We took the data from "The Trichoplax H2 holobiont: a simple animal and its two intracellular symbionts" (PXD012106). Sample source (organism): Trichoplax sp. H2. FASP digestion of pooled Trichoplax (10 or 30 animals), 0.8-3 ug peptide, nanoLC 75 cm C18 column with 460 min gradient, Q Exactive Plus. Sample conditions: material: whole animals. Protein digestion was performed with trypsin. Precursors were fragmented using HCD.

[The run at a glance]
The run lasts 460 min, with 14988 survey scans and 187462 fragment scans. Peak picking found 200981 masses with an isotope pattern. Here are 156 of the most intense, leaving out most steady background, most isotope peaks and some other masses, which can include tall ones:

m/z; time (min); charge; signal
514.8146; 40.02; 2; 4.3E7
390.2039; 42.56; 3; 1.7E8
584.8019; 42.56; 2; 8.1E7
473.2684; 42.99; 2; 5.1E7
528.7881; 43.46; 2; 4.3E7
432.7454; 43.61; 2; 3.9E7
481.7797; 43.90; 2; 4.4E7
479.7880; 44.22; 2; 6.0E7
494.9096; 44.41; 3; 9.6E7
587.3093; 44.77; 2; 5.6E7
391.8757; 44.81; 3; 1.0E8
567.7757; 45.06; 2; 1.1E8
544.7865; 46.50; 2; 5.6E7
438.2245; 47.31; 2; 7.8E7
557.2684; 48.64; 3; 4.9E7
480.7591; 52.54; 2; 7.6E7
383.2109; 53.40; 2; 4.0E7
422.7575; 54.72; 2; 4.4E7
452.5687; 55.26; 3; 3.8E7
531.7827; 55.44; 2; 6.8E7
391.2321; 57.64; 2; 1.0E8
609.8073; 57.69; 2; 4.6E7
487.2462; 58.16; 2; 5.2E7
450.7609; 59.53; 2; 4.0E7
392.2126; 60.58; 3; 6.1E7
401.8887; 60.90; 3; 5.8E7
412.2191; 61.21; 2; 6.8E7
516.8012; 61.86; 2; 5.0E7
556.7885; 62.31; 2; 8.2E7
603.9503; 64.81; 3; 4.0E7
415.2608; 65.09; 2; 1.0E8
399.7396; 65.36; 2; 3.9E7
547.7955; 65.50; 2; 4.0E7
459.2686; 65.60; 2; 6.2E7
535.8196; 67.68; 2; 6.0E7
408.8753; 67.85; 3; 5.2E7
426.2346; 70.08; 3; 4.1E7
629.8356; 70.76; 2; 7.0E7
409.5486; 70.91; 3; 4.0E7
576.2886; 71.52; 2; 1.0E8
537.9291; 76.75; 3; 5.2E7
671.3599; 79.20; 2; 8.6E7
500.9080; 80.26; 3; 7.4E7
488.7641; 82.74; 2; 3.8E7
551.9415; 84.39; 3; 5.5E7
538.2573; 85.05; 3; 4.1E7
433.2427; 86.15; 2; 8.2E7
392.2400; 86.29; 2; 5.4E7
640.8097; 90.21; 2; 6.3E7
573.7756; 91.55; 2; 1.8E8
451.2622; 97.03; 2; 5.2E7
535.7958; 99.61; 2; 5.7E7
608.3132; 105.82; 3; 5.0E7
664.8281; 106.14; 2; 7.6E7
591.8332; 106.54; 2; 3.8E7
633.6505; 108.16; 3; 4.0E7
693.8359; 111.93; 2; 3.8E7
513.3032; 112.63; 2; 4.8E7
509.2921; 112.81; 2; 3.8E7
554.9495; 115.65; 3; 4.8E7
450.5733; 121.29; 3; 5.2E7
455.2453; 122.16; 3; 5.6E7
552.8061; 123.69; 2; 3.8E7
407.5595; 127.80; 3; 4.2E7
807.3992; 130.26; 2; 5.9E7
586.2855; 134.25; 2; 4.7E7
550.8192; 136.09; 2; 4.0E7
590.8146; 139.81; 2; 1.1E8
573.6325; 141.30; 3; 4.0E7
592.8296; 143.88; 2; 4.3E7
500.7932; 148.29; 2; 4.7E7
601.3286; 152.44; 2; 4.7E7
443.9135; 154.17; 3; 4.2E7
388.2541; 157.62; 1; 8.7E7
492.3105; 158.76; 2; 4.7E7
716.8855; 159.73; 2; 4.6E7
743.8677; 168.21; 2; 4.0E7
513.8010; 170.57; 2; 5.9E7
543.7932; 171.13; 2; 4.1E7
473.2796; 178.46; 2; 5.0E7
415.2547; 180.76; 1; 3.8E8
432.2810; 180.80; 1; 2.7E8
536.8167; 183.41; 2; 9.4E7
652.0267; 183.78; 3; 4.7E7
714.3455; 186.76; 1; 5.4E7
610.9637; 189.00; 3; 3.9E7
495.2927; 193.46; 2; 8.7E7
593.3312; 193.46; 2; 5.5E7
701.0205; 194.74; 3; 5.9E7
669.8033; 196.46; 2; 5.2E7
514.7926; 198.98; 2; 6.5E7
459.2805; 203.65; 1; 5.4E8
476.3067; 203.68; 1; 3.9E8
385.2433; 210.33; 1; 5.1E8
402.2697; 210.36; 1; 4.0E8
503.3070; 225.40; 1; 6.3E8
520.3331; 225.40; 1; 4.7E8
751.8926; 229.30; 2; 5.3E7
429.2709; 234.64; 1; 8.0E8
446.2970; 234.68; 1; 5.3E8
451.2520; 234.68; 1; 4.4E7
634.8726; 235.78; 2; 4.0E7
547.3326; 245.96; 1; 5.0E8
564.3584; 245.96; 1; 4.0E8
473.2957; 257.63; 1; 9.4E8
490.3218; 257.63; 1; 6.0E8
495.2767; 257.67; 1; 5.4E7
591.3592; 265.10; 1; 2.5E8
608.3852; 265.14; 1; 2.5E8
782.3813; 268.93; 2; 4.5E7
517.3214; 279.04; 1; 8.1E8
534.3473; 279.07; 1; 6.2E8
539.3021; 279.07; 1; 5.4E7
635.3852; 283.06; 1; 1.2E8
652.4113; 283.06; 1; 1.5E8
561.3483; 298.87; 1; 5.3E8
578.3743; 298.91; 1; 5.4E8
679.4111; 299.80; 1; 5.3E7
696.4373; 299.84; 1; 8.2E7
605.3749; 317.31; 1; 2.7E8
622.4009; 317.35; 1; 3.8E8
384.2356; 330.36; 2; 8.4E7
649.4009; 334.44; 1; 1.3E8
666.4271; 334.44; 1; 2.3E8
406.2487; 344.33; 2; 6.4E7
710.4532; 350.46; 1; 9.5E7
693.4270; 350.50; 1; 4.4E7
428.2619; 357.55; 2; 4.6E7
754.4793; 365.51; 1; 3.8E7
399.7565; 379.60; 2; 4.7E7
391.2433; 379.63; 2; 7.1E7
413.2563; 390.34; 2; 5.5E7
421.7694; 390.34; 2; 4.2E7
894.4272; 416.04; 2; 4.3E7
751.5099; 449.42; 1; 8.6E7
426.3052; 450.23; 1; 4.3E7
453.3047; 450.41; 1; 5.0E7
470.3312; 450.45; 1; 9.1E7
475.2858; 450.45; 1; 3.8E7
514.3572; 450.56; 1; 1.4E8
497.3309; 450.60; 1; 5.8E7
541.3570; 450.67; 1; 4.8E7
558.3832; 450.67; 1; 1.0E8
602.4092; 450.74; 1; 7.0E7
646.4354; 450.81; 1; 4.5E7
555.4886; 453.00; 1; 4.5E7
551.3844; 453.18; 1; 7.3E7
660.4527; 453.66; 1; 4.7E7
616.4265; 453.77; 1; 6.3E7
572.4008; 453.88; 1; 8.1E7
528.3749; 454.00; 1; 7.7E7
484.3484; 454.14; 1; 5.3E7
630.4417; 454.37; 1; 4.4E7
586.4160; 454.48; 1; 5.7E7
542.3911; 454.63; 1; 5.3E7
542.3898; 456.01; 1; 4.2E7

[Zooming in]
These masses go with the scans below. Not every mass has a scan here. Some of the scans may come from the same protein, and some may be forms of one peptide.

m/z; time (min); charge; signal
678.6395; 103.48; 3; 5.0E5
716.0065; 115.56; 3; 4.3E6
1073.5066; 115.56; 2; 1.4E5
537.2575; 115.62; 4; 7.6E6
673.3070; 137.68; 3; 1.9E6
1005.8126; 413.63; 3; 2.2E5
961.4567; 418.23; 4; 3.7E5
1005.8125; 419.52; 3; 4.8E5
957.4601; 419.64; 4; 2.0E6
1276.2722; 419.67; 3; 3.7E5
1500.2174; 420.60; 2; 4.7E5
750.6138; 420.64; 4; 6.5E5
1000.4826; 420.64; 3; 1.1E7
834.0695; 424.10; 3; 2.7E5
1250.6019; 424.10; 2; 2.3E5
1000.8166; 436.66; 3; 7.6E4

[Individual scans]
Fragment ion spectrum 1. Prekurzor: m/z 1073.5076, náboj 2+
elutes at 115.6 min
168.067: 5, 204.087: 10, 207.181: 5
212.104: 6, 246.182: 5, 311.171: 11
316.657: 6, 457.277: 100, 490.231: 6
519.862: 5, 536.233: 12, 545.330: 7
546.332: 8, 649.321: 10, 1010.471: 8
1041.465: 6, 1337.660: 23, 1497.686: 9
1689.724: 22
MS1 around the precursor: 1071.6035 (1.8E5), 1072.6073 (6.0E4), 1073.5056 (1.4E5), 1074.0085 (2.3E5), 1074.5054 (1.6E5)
Ion assignments: 246.182 y2 | 457.277 y4 | 1337.660 y12 | 1497.686 y13 | 536.233 b4 | 649.321 b5 | 1689.724 b14 | 212.104 internal PN | 311.171 internal NVP
Candidates:
1. KYEDIC[+57.0215]PSTHNMNVPNVK: 90%
Protein: Eukaryotic translation initiation factor 5A (TRIADDRAFT_27257, B3RZU6, Trichoplax adhaerens)

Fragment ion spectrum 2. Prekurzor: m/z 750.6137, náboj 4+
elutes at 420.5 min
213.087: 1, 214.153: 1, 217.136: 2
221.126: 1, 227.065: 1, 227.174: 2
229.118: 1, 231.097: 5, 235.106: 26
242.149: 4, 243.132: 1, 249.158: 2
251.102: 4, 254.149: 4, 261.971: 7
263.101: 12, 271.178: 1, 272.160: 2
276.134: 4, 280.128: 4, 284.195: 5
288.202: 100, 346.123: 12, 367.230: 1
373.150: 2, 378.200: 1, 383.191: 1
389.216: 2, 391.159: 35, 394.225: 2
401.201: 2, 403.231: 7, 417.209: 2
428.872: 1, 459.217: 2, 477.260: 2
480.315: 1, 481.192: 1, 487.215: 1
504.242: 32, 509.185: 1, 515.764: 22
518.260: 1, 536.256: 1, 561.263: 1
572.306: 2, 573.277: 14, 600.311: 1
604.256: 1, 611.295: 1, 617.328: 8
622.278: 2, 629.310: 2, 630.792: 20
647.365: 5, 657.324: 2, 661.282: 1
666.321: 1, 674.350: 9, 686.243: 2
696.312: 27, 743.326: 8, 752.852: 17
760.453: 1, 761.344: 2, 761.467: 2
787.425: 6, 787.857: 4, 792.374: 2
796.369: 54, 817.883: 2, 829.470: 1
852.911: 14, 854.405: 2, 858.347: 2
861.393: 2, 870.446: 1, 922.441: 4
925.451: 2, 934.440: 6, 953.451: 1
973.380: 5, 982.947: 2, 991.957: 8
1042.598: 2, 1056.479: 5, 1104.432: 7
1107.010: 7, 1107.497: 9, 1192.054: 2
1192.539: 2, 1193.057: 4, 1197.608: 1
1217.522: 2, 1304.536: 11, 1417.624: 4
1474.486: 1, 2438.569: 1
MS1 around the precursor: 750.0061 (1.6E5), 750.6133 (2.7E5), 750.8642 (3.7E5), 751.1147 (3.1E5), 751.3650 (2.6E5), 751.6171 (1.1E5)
Ion assignments: 288.202 y2 | 403.231 y3 | 518.260 y4 | 394.225 y6(2+) | 515.764 y9(2+) | 573.277 y10(2+) | 630.792 y11(2+) | 696.312 y12(2+) | 752.852 y13(2+) | 796.369 y14(2+) | 852.911 y15(2+) | 934.440 y16(2+) | 991.957 y17(2+) | 1056.479 y18(2+) | 1107.010 y19(2+) | 1192.054 y21(2+) | 263.101 b2 | 391.159 b3 | 504.242 b4 | 617.328 b5 | 674.350 b6 | 787.425 b7 | 271.178 y2-NH3 | 622.278 y11-NH3(2+) | 787.857 y14-NH3(2+) | 982.947 y17-H2O(2+) | 373.150 b3-H2O | 487.215 b4-NH3 | 657.324 b6-NH3 | 235.106 a2 | 213.087 internal TE-H2O | 214.153 internal QL-CO | 227.174 internal LI | 229.118 internal DL | 231.097 internal TE | 242.149 internal QL | 243.132 internal EI | 254.149 internal GIT-H2O | 272.160 internal GIT | 276.134 internal FQ | 284.195 internal LIG | 346.123 internal TED | 389.216 internal FQL | 401.201 internal GITE | 509.185 internal TEDY
Candidates:
1. DFQLIGITEDYLSLMDDGGEIRDDLR: 99%
Protein: Eukaryotic translation initiation factor 5A (TRIADDRAFT_27257, B3RZU6, Trichoplax adhaerens)

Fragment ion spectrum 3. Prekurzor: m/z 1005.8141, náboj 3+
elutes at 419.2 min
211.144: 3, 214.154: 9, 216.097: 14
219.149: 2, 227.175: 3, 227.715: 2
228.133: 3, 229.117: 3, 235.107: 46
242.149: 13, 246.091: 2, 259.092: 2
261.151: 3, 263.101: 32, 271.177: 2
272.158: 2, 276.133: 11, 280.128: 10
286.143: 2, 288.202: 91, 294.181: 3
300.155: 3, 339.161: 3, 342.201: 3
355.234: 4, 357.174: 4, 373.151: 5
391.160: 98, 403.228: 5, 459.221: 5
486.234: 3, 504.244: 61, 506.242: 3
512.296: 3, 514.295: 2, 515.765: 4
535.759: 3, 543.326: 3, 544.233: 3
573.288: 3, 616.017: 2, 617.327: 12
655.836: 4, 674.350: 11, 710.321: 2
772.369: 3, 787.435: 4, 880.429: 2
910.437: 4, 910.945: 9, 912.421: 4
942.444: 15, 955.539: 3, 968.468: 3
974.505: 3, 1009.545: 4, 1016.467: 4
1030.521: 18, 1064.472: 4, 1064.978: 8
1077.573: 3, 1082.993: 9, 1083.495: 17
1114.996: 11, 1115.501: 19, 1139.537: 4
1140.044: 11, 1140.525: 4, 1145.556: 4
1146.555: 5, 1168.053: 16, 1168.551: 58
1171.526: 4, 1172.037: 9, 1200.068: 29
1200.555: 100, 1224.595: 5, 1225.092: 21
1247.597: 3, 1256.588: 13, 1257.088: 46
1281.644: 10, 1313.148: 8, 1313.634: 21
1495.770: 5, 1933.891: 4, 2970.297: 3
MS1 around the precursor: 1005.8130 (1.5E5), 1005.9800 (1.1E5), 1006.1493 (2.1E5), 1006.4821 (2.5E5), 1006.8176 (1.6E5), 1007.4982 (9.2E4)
Relative to scan 2, the neutral mass is about 15.99 Da heavier. Shared peaks include scan 2's b4, b5, b6, b7, y2, y3, y9(2+) and y10(2+). Moved by the same mass, divided by the ion's charge: that scan's y16(2+) to 942.444, y18(2+) to 1064.472, y19(2+) to 1114.996, y21(2+) to 1200.068.
Ion assignments: 288.202 y2 | 403.228 y3 | 1030.521 y9 | 515.765 y9(2+) | 1145.556 y10 | 573.288 y10(2+) | 942.444 y16(2+) | 1064.472 y18(2+) | 1114.996 y19(2+) | 1171.526 y20(2+) | 1200.068 y21(2+) | 1256.588 y22(2+) | 1313.148 y23(2+) | 263.101 b2 | 391.160 b3 | 504.244 b4 | 617.327 b5 | 674.350 b6 | 787.435 b7 | 271.177 y2-NH3 | 910.437 y16-CH4SO(2+) | 1082.993 y19-CH4SO(2+) | 1139.537 y20-CH4SO(2+) | 1168.053 y21-CH4SO(2+) | 1224.595 y22-CH4SO(2+) | 1247.597 y22-H2O(2+) | 373.151 b3-H2O | 486.234 b4-H2O | 235.107 a2 | 214.154 internal QL-CO | 227.175 internal LI | 229.117 internal DL | 242.149 internal QL | 272.158 internal GIT | 276.133 internal FQ | 300.155 internal GEI | 355.234 internal QLI | 357.174 internal GGEI | 910.945 y16-CH4SO(2+) iso1 | 1064.978 y18(2+) iso1 | 1083.495 y19-CH4SO(2+) iso1 | 1115.501 y19(2+) iso1 | 1146.555 y10 iso1 | 1172.037 y20(2+) iso1
Candidates:
1. DFQLIGITEDYLSLM[+15.9949]DDGGEIRDDLR: 90%
Protein: Eukaryotic translation initiation factor 5A (TRIADDRAFT_27257, B3RZU6, Trichoplax adhaerens)

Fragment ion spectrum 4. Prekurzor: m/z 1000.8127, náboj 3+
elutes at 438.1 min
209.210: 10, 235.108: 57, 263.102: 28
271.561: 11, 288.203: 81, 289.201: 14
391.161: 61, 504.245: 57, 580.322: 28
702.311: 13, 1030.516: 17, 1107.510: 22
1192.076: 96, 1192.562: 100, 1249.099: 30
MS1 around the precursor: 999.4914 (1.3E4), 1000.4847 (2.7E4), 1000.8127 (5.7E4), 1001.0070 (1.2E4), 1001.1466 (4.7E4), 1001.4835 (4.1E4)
Ion assignments: nothing assigned
Candidates: unidentified

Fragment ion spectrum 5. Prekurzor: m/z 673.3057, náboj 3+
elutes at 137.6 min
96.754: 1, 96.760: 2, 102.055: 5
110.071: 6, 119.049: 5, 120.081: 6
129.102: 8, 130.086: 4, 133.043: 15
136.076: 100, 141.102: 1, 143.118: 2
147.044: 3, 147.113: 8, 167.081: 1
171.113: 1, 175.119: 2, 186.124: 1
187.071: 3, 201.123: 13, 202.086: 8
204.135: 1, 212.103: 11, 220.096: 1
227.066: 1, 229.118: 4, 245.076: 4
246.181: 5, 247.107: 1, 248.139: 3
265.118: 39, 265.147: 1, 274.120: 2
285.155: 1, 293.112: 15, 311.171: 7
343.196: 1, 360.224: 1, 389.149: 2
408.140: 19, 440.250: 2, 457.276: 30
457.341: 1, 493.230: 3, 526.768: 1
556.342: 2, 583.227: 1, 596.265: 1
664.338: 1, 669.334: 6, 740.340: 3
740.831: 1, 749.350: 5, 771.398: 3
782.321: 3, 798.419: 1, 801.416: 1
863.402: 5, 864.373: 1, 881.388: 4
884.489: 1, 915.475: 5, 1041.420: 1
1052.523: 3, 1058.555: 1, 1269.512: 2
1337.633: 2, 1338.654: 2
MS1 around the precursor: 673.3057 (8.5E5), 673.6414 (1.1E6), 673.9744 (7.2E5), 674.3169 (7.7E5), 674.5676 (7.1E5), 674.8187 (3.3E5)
Ion assignments: 147.113 y1 | 246.181 y2 | 360.224 y3 | 457.276 y4 | 556.342 y5 | 915.475 y8 | 1052.523 y9 | 526.768 y9(2+) | 669.334 y12(2+) | 749.350 y13(2+) | 863.402 y15(2+) | 293.112 b2 | 408.140 b3 | 129.102 y1-H2O | 130.086 y1-NH3 | 343.196 y3-NH3 | 440.250 y4-NH3 | 740.340 y13-H2O(2+) | 740.831 y13-NH3(2+) | 265.118 a2 | 201.123 internal DI-CO | 212.103 internal PN | 227.066 internal ED-H2O | 229.118 internal DI | 245.076 internal ED | 274.120 internal IC[+57.0215] | 311.171 internal NVP | 389.149 internal DIC[+57.0215] | 102.055 immonium E | 110.071 immonium H | 133.043 immonium C(cam) | 136.076 immonium Y
Candidates:
1. YEDIC[+57.0215]PSTHNMNVPNVK: 99%
Protein: Eukaryotic translation initiation factor 5A (TRIADDRAFT_27257, B3RZU6, Trichoplax adhaerens)

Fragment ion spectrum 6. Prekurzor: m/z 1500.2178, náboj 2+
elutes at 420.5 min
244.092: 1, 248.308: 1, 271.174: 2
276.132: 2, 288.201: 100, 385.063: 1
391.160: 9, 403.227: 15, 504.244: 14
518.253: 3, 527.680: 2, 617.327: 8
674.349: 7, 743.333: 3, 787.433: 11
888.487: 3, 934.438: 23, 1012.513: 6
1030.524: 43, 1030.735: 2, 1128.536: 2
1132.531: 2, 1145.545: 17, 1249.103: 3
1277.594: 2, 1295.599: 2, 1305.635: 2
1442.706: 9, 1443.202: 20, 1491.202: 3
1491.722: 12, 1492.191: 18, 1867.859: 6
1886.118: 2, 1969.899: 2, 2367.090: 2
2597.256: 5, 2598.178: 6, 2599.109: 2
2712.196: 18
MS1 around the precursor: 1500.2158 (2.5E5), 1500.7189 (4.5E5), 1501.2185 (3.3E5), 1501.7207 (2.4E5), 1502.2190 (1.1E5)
The same neutral mass as scan 2, at another charge and at about the same time. The peaks in common include that scan's b4, b5, b6, b7, y2, y3, y4 and y16(2+).
Ion assignments: 288.201 y2 | 403.227 y3 | 518.253 y4 | 1030.524 y9 | 1145.545 y10 | 1867.859 y16 | 934.438 y16(2+) | 1442.706 y25(2+) | 391.160 b3 | 504.244 b4 | 617.327 b5 | 674.349 b6 | 787.433 b7 | 888.487 b8 | 1132.531 b10 | 1295.599 b11 | 1969.899 b17 | 2712.196 b24 | 271.174 y2-NH3 | 1012.513 y9-H2O | 1128.536 y10-NH3 | 1277.594 b11-H2O | 1491.202 parent-H2O(2+) | 1491.722 parent-NH3(2+) | 244.092 internal GGE | 276.132 internal FQ | 1443.202 y25(2+) iso1
Candidates:
1. DFQLIGITEDYLSLMDDGGEIRDDLR: 99%
Protein: Eukaryotic translation initiation factor 5A (TRIADDRAFT_27257, B3RZU6, Trichoplax adhaerens)

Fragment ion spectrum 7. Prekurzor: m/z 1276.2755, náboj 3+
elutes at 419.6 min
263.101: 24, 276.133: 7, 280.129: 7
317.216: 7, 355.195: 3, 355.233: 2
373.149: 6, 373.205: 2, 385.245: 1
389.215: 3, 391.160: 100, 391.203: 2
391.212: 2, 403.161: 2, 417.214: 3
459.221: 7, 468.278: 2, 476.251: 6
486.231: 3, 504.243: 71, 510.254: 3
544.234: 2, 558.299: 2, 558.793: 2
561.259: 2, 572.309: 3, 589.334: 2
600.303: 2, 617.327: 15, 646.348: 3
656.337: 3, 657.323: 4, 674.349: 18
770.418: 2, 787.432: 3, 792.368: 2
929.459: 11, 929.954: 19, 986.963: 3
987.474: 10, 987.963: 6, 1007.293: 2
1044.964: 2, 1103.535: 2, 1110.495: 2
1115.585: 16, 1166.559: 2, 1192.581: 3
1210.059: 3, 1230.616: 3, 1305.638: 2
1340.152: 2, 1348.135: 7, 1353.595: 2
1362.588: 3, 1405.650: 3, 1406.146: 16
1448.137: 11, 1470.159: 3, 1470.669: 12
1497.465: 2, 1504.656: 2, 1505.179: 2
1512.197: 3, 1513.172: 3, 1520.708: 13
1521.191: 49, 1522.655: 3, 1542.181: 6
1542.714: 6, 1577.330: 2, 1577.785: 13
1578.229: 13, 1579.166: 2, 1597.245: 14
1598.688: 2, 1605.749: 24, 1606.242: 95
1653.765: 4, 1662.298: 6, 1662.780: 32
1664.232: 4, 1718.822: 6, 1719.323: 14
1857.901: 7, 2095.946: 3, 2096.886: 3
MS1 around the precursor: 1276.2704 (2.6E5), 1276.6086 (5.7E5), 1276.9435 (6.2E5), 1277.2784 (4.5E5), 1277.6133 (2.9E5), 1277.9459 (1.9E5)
Compared with scan 2, this peptide measures about 827.38 Da heavier. Recurring here: that scan's b2, b3, b4, b5, b6 and b7. Moved by the same mass, divided by the ion's charge: that scan's y2 to 1115.585 (y10 here), y3 to 1230.616 (y11 here), y9(2+) to 929.459 (y17(2+) here), y10(2+) to 986.963 (y18(2+) here), y13(2+) to 1166.559 (y21(2+) here).
Ion assignments: 317.216 y3 | 1115.585 y10 | 558.299 y10(2+) | 1230.616 y11 | 1857.901 y17 | 929.459 y17(2+) | 986.963 y18(2+) | 1166.559 y21(2+) | 1210.059 y22(2+) | 1348.135 y24(2+) | 1405.650 y25(2+) | 1470.159 y26(2+) | 1520.708 y27(2+) | 1605.749 y29(2+) | 1662.298 y30(2+) | 1718.822 y31(2+) | 263.101 b2 | 391.160 b3 | 504.243 b4 | 617.327 b5 | 674.349 b6 | 787.432 b7 | 1512.197 y27-NH3(2+) | 1597.245 y29-NH3(2+) | 1653.765 y30-NH3(2+) | 373.149 b3-H2O | 486.231 b4-H2O | 600.303 b5-NH3 | 656.337 b6-H2O | 657.323 b6-NH3 | 770.418 b7-NH3 | 476.251 a4 | 589.334 a5 | 276.133 internal FQ | 355.233 internal QLI | 385.245 internal IGIT | 389.215 internal FQL | 929.954 y17(2+) iso1 | 1719.323 y31(2+) iso1
Candidates:
1. DFQLIGITEDYLSLMDDGGEIRDDLRMPEGDLGK: 90%
Protein: Eukaryotic translation initiation factor 5A (TRIADDRAFT_27257, B3RZU6, Trichoplax adhaerens)

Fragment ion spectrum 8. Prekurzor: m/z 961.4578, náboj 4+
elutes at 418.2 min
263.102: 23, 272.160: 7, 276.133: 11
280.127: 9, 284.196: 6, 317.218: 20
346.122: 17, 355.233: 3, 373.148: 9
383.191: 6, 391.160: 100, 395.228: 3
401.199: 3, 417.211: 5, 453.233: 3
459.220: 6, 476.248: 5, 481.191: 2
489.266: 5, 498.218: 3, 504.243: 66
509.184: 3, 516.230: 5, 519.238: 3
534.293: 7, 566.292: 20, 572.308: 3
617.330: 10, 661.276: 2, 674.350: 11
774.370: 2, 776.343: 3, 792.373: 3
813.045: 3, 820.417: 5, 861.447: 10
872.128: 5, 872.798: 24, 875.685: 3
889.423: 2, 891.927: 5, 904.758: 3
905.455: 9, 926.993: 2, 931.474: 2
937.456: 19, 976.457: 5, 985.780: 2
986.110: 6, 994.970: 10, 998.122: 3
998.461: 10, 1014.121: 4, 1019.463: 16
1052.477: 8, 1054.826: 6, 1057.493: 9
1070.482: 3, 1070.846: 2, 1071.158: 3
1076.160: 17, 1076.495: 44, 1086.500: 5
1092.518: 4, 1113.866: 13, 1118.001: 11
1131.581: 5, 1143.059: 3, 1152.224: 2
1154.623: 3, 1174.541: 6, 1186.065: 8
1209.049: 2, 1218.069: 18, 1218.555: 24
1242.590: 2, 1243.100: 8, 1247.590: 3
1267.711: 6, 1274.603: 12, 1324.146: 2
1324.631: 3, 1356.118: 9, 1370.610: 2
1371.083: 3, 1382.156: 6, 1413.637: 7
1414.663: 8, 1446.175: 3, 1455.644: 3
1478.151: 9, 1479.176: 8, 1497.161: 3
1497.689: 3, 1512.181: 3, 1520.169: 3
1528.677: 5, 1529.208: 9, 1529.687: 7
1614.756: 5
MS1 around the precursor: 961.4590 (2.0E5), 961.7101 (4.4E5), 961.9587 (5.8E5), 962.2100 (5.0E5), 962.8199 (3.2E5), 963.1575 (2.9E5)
Compared with scan 7, this peptide measures about 16.00 Da heavier. Shared peaks include scan 7's b2, b3, b4, b5, b6 and y3. Moved by the same mass, divided by the ion's charge: that scan's y10 to 1131.581, y10(2+) to 566.292, y17(2+) to 937.456, y18(2+) to 994.970, y21(2+) to 1174.541.
Ion assignments: 317.218 y3 | 489.266 y5 | 1131.581 y10 | 566.292 y10(2+) | 937.456 y17(2+) | 994.970 y18(2+) | 1052.477 y19(2+) | 1118.001 y20(2+) | 1174.541 y21(2+) | 1218.069 y22(2+) | 1274.603 y23(2+) | 1356.118 y24(2+) | 1413.637 y25(2+) | 1478.151 y26(2+) | 985.780 y26(3+) | 1528.677 y27(2+) | 1019.463 y27(3+) | 1076.160 y29(3+) | 1113.866 y30(3+) | 263.102 b2 | 391.160 b3 | 504.243 b4 | 617.330 b5 | 674.350 b6 | 534.293 y10-CH4SO(2+) | 905.455 y17-CH4SO(2+) | 1186.065 y22-CH4SO(2+) | 1209.049 y22-H2O(2+) | 1446.175 y26-CH4SO(2+) | 1520.169 y27-NH3(2+) | 373.148 b3-H2O | 476.248 a4 | 272.160 internal GIT | 276.133 internal FQ | 284.196 internal LIG | 346.122 internal TED | 355.233 internal QLI | 401.199 internal GITE | 509.184 internal TEDY | 986.110 y26(3+) iso1 | 1076.495 y29(3+) iso1
Candidates:
1. DFQLIGITEDYLSLMDDGGEIRDDLRM[+15.9949]PEGDLGK: 99%
Protein: Eukaryotic translation initiation factor 5A (TRIADDRAFT_27257, B3RZU6, Trichoplax adhaerens)

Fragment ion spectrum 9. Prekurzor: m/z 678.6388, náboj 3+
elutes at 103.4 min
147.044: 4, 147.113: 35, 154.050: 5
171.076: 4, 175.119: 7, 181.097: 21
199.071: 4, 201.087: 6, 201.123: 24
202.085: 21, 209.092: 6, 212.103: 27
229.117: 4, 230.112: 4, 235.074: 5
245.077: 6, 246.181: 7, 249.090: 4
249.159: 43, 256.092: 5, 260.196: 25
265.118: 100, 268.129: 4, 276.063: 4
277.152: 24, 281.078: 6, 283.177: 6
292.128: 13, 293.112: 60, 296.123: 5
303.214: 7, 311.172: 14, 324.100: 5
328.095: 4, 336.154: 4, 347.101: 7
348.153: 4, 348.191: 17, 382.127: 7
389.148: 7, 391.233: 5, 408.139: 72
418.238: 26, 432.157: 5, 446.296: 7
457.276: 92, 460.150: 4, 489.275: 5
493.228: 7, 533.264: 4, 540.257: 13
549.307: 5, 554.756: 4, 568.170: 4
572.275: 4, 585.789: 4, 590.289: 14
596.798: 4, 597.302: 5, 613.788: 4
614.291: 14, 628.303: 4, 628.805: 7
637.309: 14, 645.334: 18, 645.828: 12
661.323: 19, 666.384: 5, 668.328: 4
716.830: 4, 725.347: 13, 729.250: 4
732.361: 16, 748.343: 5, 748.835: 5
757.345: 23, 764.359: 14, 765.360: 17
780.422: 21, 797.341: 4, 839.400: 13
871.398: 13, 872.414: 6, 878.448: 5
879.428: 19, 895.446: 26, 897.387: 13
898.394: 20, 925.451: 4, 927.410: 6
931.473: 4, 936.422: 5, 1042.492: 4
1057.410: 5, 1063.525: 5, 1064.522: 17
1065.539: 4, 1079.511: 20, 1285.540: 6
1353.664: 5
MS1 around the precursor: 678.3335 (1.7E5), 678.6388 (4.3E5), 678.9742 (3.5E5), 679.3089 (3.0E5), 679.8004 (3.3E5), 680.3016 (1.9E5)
Against scan 5, the neutral mass is about 16.00 Da heavier. The peaks in common include scan 5's b2, b3, y1, y2 and y4. Moved by the same mass, divided by the ion's charge: that scan's y8 to 931.473, y13(2+) to 757.345, y15(2+) to 871.398.
Ion assignments: 147.113 y1 | 246.181 y2 | 457.276 y4 | 931.473 y8 | 628.805 y11(2+) | 1353.664 y12 | 757.345 y13(2+) | 871.398 y15(2+) | 293.112 b2 | 408.139 b3 | 668.328 y12-H2O(2+) | 725.347 y13-CH4SO(2+) | 748.343 y13-H2O(2+) | 748.835 y13-NH3(2+) | 839.400 y15-CH4SO(2+) | 927.410 y16-NH3(2+) | 265.118 a2 | 311.172 internal NVP | 389.148 internal DIC[+57.0215]
Candidates:
1. YEDIC[+57.0215]PSTHNM[+15.9949]NVPNVK: 99%
Protein: Eukaryotic translation initiation factor 5A (TRIADDRAFT_27257, B3RZU6, Trichoplax adhaerens)

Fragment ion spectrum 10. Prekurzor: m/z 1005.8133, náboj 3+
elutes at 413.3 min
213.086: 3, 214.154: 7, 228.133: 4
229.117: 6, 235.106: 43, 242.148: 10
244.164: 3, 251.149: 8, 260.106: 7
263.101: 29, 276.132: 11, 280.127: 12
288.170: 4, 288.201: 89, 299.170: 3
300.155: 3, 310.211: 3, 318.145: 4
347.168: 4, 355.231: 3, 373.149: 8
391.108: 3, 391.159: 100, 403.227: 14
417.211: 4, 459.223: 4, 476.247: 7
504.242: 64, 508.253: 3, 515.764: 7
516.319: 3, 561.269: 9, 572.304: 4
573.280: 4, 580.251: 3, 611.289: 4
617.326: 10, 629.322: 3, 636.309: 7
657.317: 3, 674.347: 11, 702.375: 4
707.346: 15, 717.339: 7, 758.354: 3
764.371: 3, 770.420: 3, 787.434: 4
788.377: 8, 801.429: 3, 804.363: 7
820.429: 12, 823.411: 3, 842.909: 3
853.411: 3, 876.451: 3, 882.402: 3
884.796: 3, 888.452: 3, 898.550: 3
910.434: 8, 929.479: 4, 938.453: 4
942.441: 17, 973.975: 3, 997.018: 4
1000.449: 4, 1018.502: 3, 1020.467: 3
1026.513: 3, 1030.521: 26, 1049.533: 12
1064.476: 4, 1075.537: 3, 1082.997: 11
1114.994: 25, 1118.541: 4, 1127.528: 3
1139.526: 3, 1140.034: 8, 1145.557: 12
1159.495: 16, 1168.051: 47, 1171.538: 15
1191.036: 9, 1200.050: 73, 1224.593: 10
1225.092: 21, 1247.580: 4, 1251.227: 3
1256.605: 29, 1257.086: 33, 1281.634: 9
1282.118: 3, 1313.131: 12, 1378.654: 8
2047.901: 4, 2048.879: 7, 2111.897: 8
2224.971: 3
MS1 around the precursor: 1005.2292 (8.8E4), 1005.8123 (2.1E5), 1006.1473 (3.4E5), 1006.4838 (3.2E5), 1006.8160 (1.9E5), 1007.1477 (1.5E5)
Same precursor as scan 3, but 6 min earlier. Shared peaks include scan 3's y10, y10(2+), y16(2+), y18(2+), y19(2+), y20(2+), y21(2+) and y23(2+).
Ion assignments: 288.201 y2 | 403.227 y3 | 1030.521 y9 | 515.764 y9(2+) | 1145.557 y10 | 573.280 y10(2+) | 804.363 y14(2+) | 942.441 y16(2+) | 1064.476 y18(2+) | 1114.994 y19(2+) | 1171.538 y20(2+) | 1200.050 y21(2+) | 1313.131 y23(2+) | 263.101 b2 | 391.159 b3 | 504.242 b4 | 617.326 b5 | 674.347 b6 | 787.434 b7 | 1127.528 y10-H2O | 910.434 y16-CH4SO(2+) | 1082.997 y19-CH4SO(2+) | 1168.051 y21-CH4SO(2+) | 1191.036 y21-H2O(2+) | 1247.580 y22-H2O(2+) | 373.149 b3-H2O | 657.317 b6-NH3 | 235.106 a2 | 476.247 a4 | 214.154 internal QL-CO | 229.117 internal DL | 242.148 internal QL | 276.132 internal FQ | 300.155 internal GEI | 355.231 internal QLI
Candidates:
1. DFQLIGITEDYLSLM[+15.9949]DDGGEIRDDLR: 98%
Protein: Eukaryotic translation initiation factor 5A (TRIADDRAFT_27257, B3RZU6, Trichoplax adhaerens)

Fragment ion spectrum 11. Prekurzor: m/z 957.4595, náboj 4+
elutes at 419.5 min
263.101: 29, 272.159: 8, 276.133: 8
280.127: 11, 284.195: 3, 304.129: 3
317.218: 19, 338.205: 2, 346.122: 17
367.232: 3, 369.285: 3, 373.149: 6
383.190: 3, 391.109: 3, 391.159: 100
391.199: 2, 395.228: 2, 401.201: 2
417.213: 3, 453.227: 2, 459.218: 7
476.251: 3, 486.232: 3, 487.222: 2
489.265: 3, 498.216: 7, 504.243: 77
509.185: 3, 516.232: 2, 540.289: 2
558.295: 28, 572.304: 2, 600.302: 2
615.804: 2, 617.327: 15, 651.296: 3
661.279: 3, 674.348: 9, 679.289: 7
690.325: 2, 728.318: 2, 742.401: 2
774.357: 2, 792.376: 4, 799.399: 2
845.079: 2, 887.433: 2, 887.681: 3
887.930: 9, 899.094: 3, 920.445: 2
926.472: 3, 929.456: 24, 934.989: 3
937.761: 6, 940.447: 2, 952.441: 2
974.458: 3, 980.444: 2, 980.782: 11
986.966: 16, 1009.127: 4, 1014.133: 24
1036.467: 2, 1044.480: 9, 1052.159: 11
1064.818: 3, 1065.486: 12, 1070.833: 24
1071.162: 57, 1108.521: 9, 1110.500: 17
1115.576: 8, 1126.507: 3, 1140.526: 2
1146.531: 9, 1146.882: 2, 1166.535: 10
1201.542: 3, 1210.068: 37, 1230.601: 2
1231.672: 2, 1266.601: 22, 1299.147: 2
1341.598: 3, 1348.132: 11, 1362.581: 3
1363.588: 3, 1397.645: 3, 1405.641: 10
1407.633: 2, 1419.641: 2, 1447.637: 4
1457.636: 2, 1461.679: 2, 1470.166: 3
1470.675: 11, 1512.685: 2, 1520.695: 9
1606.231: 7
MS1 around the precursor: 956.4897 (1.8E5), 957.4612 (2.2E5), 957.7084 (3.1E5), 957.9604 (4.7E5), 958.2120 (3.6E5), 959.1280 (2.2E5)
The same neutral mass as scan 7, at another charge and at about the same time. Shared peaks include that scan's y17(2+), y18(2+), y21(2+), y22(2+), y24(2+), y25(2+), y26(2+) and y27(2+).
Ion assignments: 317.218 y3 | 489.265 y5 | 1115.576 y10 | 558.295 y10(2+) | 1230.601 y11 | 615.804 y11(2+) | 929.456 y17(2+) | 986.966 y18(2+) | 1044.480 y19(2+) | 1166.535 y21(2+) | 1210.068 y22(2+) | 1266.601 y23(2+) | 1348.132 y24(2+) | 899.094 y24(3+) | 1405.641 y25(2+) | 1470.166 y26(2+) | 980.444 y26(3+) | 1520.695 y27(2+) | 1014.133 y27(3+) | 1070.833 y29(3+) | 1108.521 y30(3+) | 263.101 b2 | 391.159 b3 | 504.243 b4 | 617.327 b5 | 674.348 b6 | 799.399 y14-NH3(2+) | 920.445 y17-H2O(2+) | 1201.542 y22-NH3(2+) | 373.149 b3-H2O | 486.232 b4-H2O | 487.222 b4-NH3 | 600.302 b5-NH3 | 476.251 a4 | 272.159 internal GIT | 276.133 internal FQ | 284.195 internal LIG | 346.122 internal TED | 401.201 internal GITE | 509.185 internal TEDY | 1071.162 y29(3+) iso1
Candidates:
1. DFQLIGITEDYLSLMDDGGEIRDDLRMPEGDLGK: 99%
Protein: Eukaryotic translation initiation factor 5A (TRIADDRAFT_27257, B3RZU6, Trichoplax adhaerens)

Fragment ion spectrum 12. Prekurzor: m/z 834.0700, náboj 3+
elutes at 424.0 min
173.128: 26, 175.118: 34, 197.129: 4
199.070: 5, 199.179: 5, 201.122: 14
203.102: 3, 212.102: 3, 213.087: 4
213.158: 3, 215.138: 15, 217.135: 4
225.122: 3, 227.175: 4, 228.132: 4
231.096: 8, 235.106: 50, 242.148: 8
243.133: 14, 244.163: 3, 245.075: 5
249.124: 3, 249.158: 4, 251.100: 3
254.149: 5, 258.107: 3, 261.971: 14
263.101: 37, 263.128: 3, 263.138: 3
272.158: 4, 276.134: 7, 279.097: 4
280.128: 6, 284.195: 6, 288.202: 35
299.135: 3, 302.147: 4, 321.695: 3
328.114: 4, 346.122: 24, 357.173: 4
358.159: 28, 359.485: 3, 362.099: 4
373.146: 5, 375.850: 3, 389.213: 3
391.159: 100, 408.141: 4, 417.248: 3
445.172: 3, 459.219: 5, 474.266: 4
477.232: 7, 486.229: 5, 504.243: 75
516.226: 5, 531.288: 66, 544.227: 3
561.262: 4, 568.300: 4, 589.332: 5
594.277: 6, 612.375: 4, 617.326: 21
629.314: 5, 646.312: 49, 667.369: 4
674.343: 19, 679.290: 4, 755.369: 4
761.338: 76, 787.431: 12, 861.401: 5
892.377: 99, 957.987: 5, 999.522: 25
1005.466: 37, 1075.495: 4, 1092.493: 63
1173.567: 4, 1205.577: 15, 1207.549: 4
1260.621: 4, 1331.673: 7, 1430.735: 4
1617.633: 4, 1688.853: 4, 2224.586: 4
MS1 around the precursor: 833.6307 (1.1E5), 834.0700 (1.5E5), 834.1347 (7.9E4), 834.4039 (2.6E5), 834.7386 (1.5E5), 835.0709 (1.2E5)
Compared with scan 6, the neutral mass is about 499.23 Da lighter. Shared peaks include scan 6's b3, b4, b5, b6, b7 and y2. Moved by the same mass: scan 6's y9 to 531.288 (y5 here), y10 to 646.312 (y6 here).
Ion assignments: 175.118 y1 | 288.202 y2 | 417.248 y3 | 474.266 y4 | 531.288 y5 | 646.312 y6 | 761.338 y7 | 892.377 y8 | 1005.466 y9 | 1092.493 y10 | 1205.577 y11 | 263.101 b2 | 391.159 b3 | 504.243 b4 | 617.326 b5 | 674.343 b6 | 787.431 b7 | 373.146 b3-H2O | 486.229 b4-H2O | 235.106 a2 | 589.332 a5 | 173.128 internal LS-CO | 197.129 internal IT-H2O | 199.179 internal LI-CO | 201.122 internal LS | 203.102 internal TE-CO | 213.087 internal TE-H2O | 215.138 internal IT | 225.122 internal EI-H2O | 227.175 internal LI | 231.096 internal TE | 242.148 internal QL | 243.133 internal EI | 245.075 internal ED | 251.100 internal DY-CO | 254.149 internal GIT-H2O | 272.158 internal GIT | 276.134 internal FQ | 279.097 internal DY | 284.195 internal LIG | 328.114 internal TED-H2O | 346.122 internal TED | 357.173 internal GGEI | 362.099 internal MDD | 389.213 internal FQL | 408.141 internal EDY
Candidates:
1. DFQLIGITEDYLSLMDDGGEIR: 99%
Protein: Eukaryotic translation initiation factor 5A (TRIADDRAFT_27257, B3RZU6, Trichoplax adhaerens)

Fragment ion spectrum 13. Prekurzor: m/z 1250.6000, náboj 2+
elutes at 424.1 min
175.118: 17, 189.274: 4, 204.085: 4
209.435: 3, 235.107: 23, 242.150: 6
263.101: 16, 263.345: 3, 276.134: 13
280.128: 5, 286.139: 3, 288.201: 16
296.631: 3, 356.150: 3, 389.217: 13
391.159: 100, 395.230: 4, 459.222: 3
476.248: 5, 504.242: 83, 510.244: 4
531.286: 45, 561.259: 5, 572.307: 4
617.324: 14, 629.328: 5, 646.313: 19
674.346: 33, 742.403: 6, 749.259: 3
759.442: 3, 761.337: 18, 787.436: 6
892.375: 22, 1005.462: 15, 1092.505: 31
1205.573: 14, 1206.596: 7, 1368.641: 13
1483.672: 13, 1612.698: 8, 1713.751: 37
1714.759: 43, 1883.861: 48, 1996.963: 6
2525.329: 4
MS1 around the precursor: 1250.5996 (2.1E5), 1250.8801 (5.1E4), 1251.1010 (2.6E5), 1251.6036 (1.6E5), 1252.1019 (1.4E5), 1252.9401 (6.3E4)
The same neutral mass as scan 12, in a different charge state and at about the same time. Shared peaks include scan 12's y2, y5, y6, y7, y8, y9, y10 and y11.
Ion assignments: 175.118 y1 | 288.201 y2 | 531.286 y5 | 646.313 y6 | 761.337 y7 | 892.375 y8 | 1005.462 y9 | 1092.505 y10 | 1205.573 y11 | 1368.641 y12 | 1483.672 y13 | 1612.698 y14 | 1713.751 y15 | 1883.861 y17 | 1996.963 y18 | 263.101 b2 | 391.159 b3 | 504.242 b4 | 617.324 b5 | 674.346 b6 | 787.436 b7 | 235.107 a2 | 476.248 a4 | 242.150 internal QL | 276.134 internal FQ | 389.217 internal FQL | 1714.759 y15 iso1
Candidates:
1. DFQLIGITEDYLSLMDDGGEIR: 99%
Protein: Eukaryotic translation initiation factor 5A (TRIADDRAFT_27257, B3RZU6, Trichoplax adhaerens)

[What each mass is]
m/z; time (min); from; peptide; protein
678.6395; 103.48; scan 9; YEDIC[+57.0215]PSTHNM[+15.9949]NVPNVK; Eukaryotic translation initiation factor 5A (B3RZU6)
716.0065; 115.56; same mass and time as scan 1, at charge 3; KYEDIC[+57.0215]PSTHNMNVPNVK; Eukaryotic translation initiation factor 5A (B3RZU6)
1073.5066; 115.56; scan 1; KYEDIC[+57.0215]PSTHNMNVPNVK; Eukaryotic translation initiation factor 5A (B3RZU6)
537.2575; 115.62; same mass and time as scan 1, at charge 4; KYEDIC[+57.0215]PSTHNMNVPNVK; Eukaryotic translation initiation factor 5A (B3RZU6)
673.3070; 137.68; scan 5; YEDIC[+57.0215]PSTHNMNVPNVK; Eukaryotic translation initiation factor 5A (B3RZU6)
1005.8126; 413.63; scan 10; DFQLIGITEDYLSLM[+15.9949]DDGGEIRDDLR; Eukaryotic translation initiation factor 5A (B3RZU6)
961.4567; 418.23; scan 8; DFQLIGITEDYLSLMDDGGEIRDDLRM[+15.9949]PEGDLGK; Eukaryotic translation initiation factor 5A (B3RZU6)
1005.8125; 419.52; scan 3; DFQLIGITEDYLSLM[+15.9949]DDGGEIRDDLR; Eukaryotic translation initiation factor 5A (B3RZU6)
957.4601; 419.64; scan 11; DFQLIGITEDYLSLMDDGGEIRDDLRMPEGDLGK; Eukaryotic translation initiation factor 5A (B3RZU6)
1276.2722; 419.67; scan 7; DFQLIGITEDYLSLMDDGGEIRDDLRMPEGDLGK; Eukaryotic translation initiation factor 5A (B3RZU6)
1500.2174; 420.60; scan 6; DFQLIGITEDYLSLMDDGGEIRDDLR; Eukaryotic translation initiation factor 5A (B3RZU6)
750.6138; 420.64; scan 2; DFQLIGITEDYLSLMDDGGEIRDDLR; Eukaryotic translation initiation factor 5A (B3RZU6)
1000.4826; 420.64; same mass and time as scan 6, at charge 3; DFQLIGITEDYLSLMDDGGEIRDDLR; Eukaryotic translation initiation factor 5A (B3RZU6)
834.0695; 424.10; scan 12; DFQLIGITEDYLSLMDDGGEIR; Eukaryotic translation initiation factor 5A (B3RZU6)
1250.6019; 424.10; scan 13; DFQLIGITEDYLSLMDDGGEIR; Eukaryotic translation initiation factor 5A (B3RZU6)
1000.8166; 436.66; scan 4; unassigned; -

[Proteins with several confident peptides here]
- Scans 1, 2, 3, 5, 6, 7, 8, 9, 10, 11, 12 and 13: 5 peptides of Eukaryotic translation initiation factor 5A (TRIADDRAFT_27257, B3RZU6, Trichoplax adhaerens). These scans cover residues 67-84 and 87-120 of its 153 residues.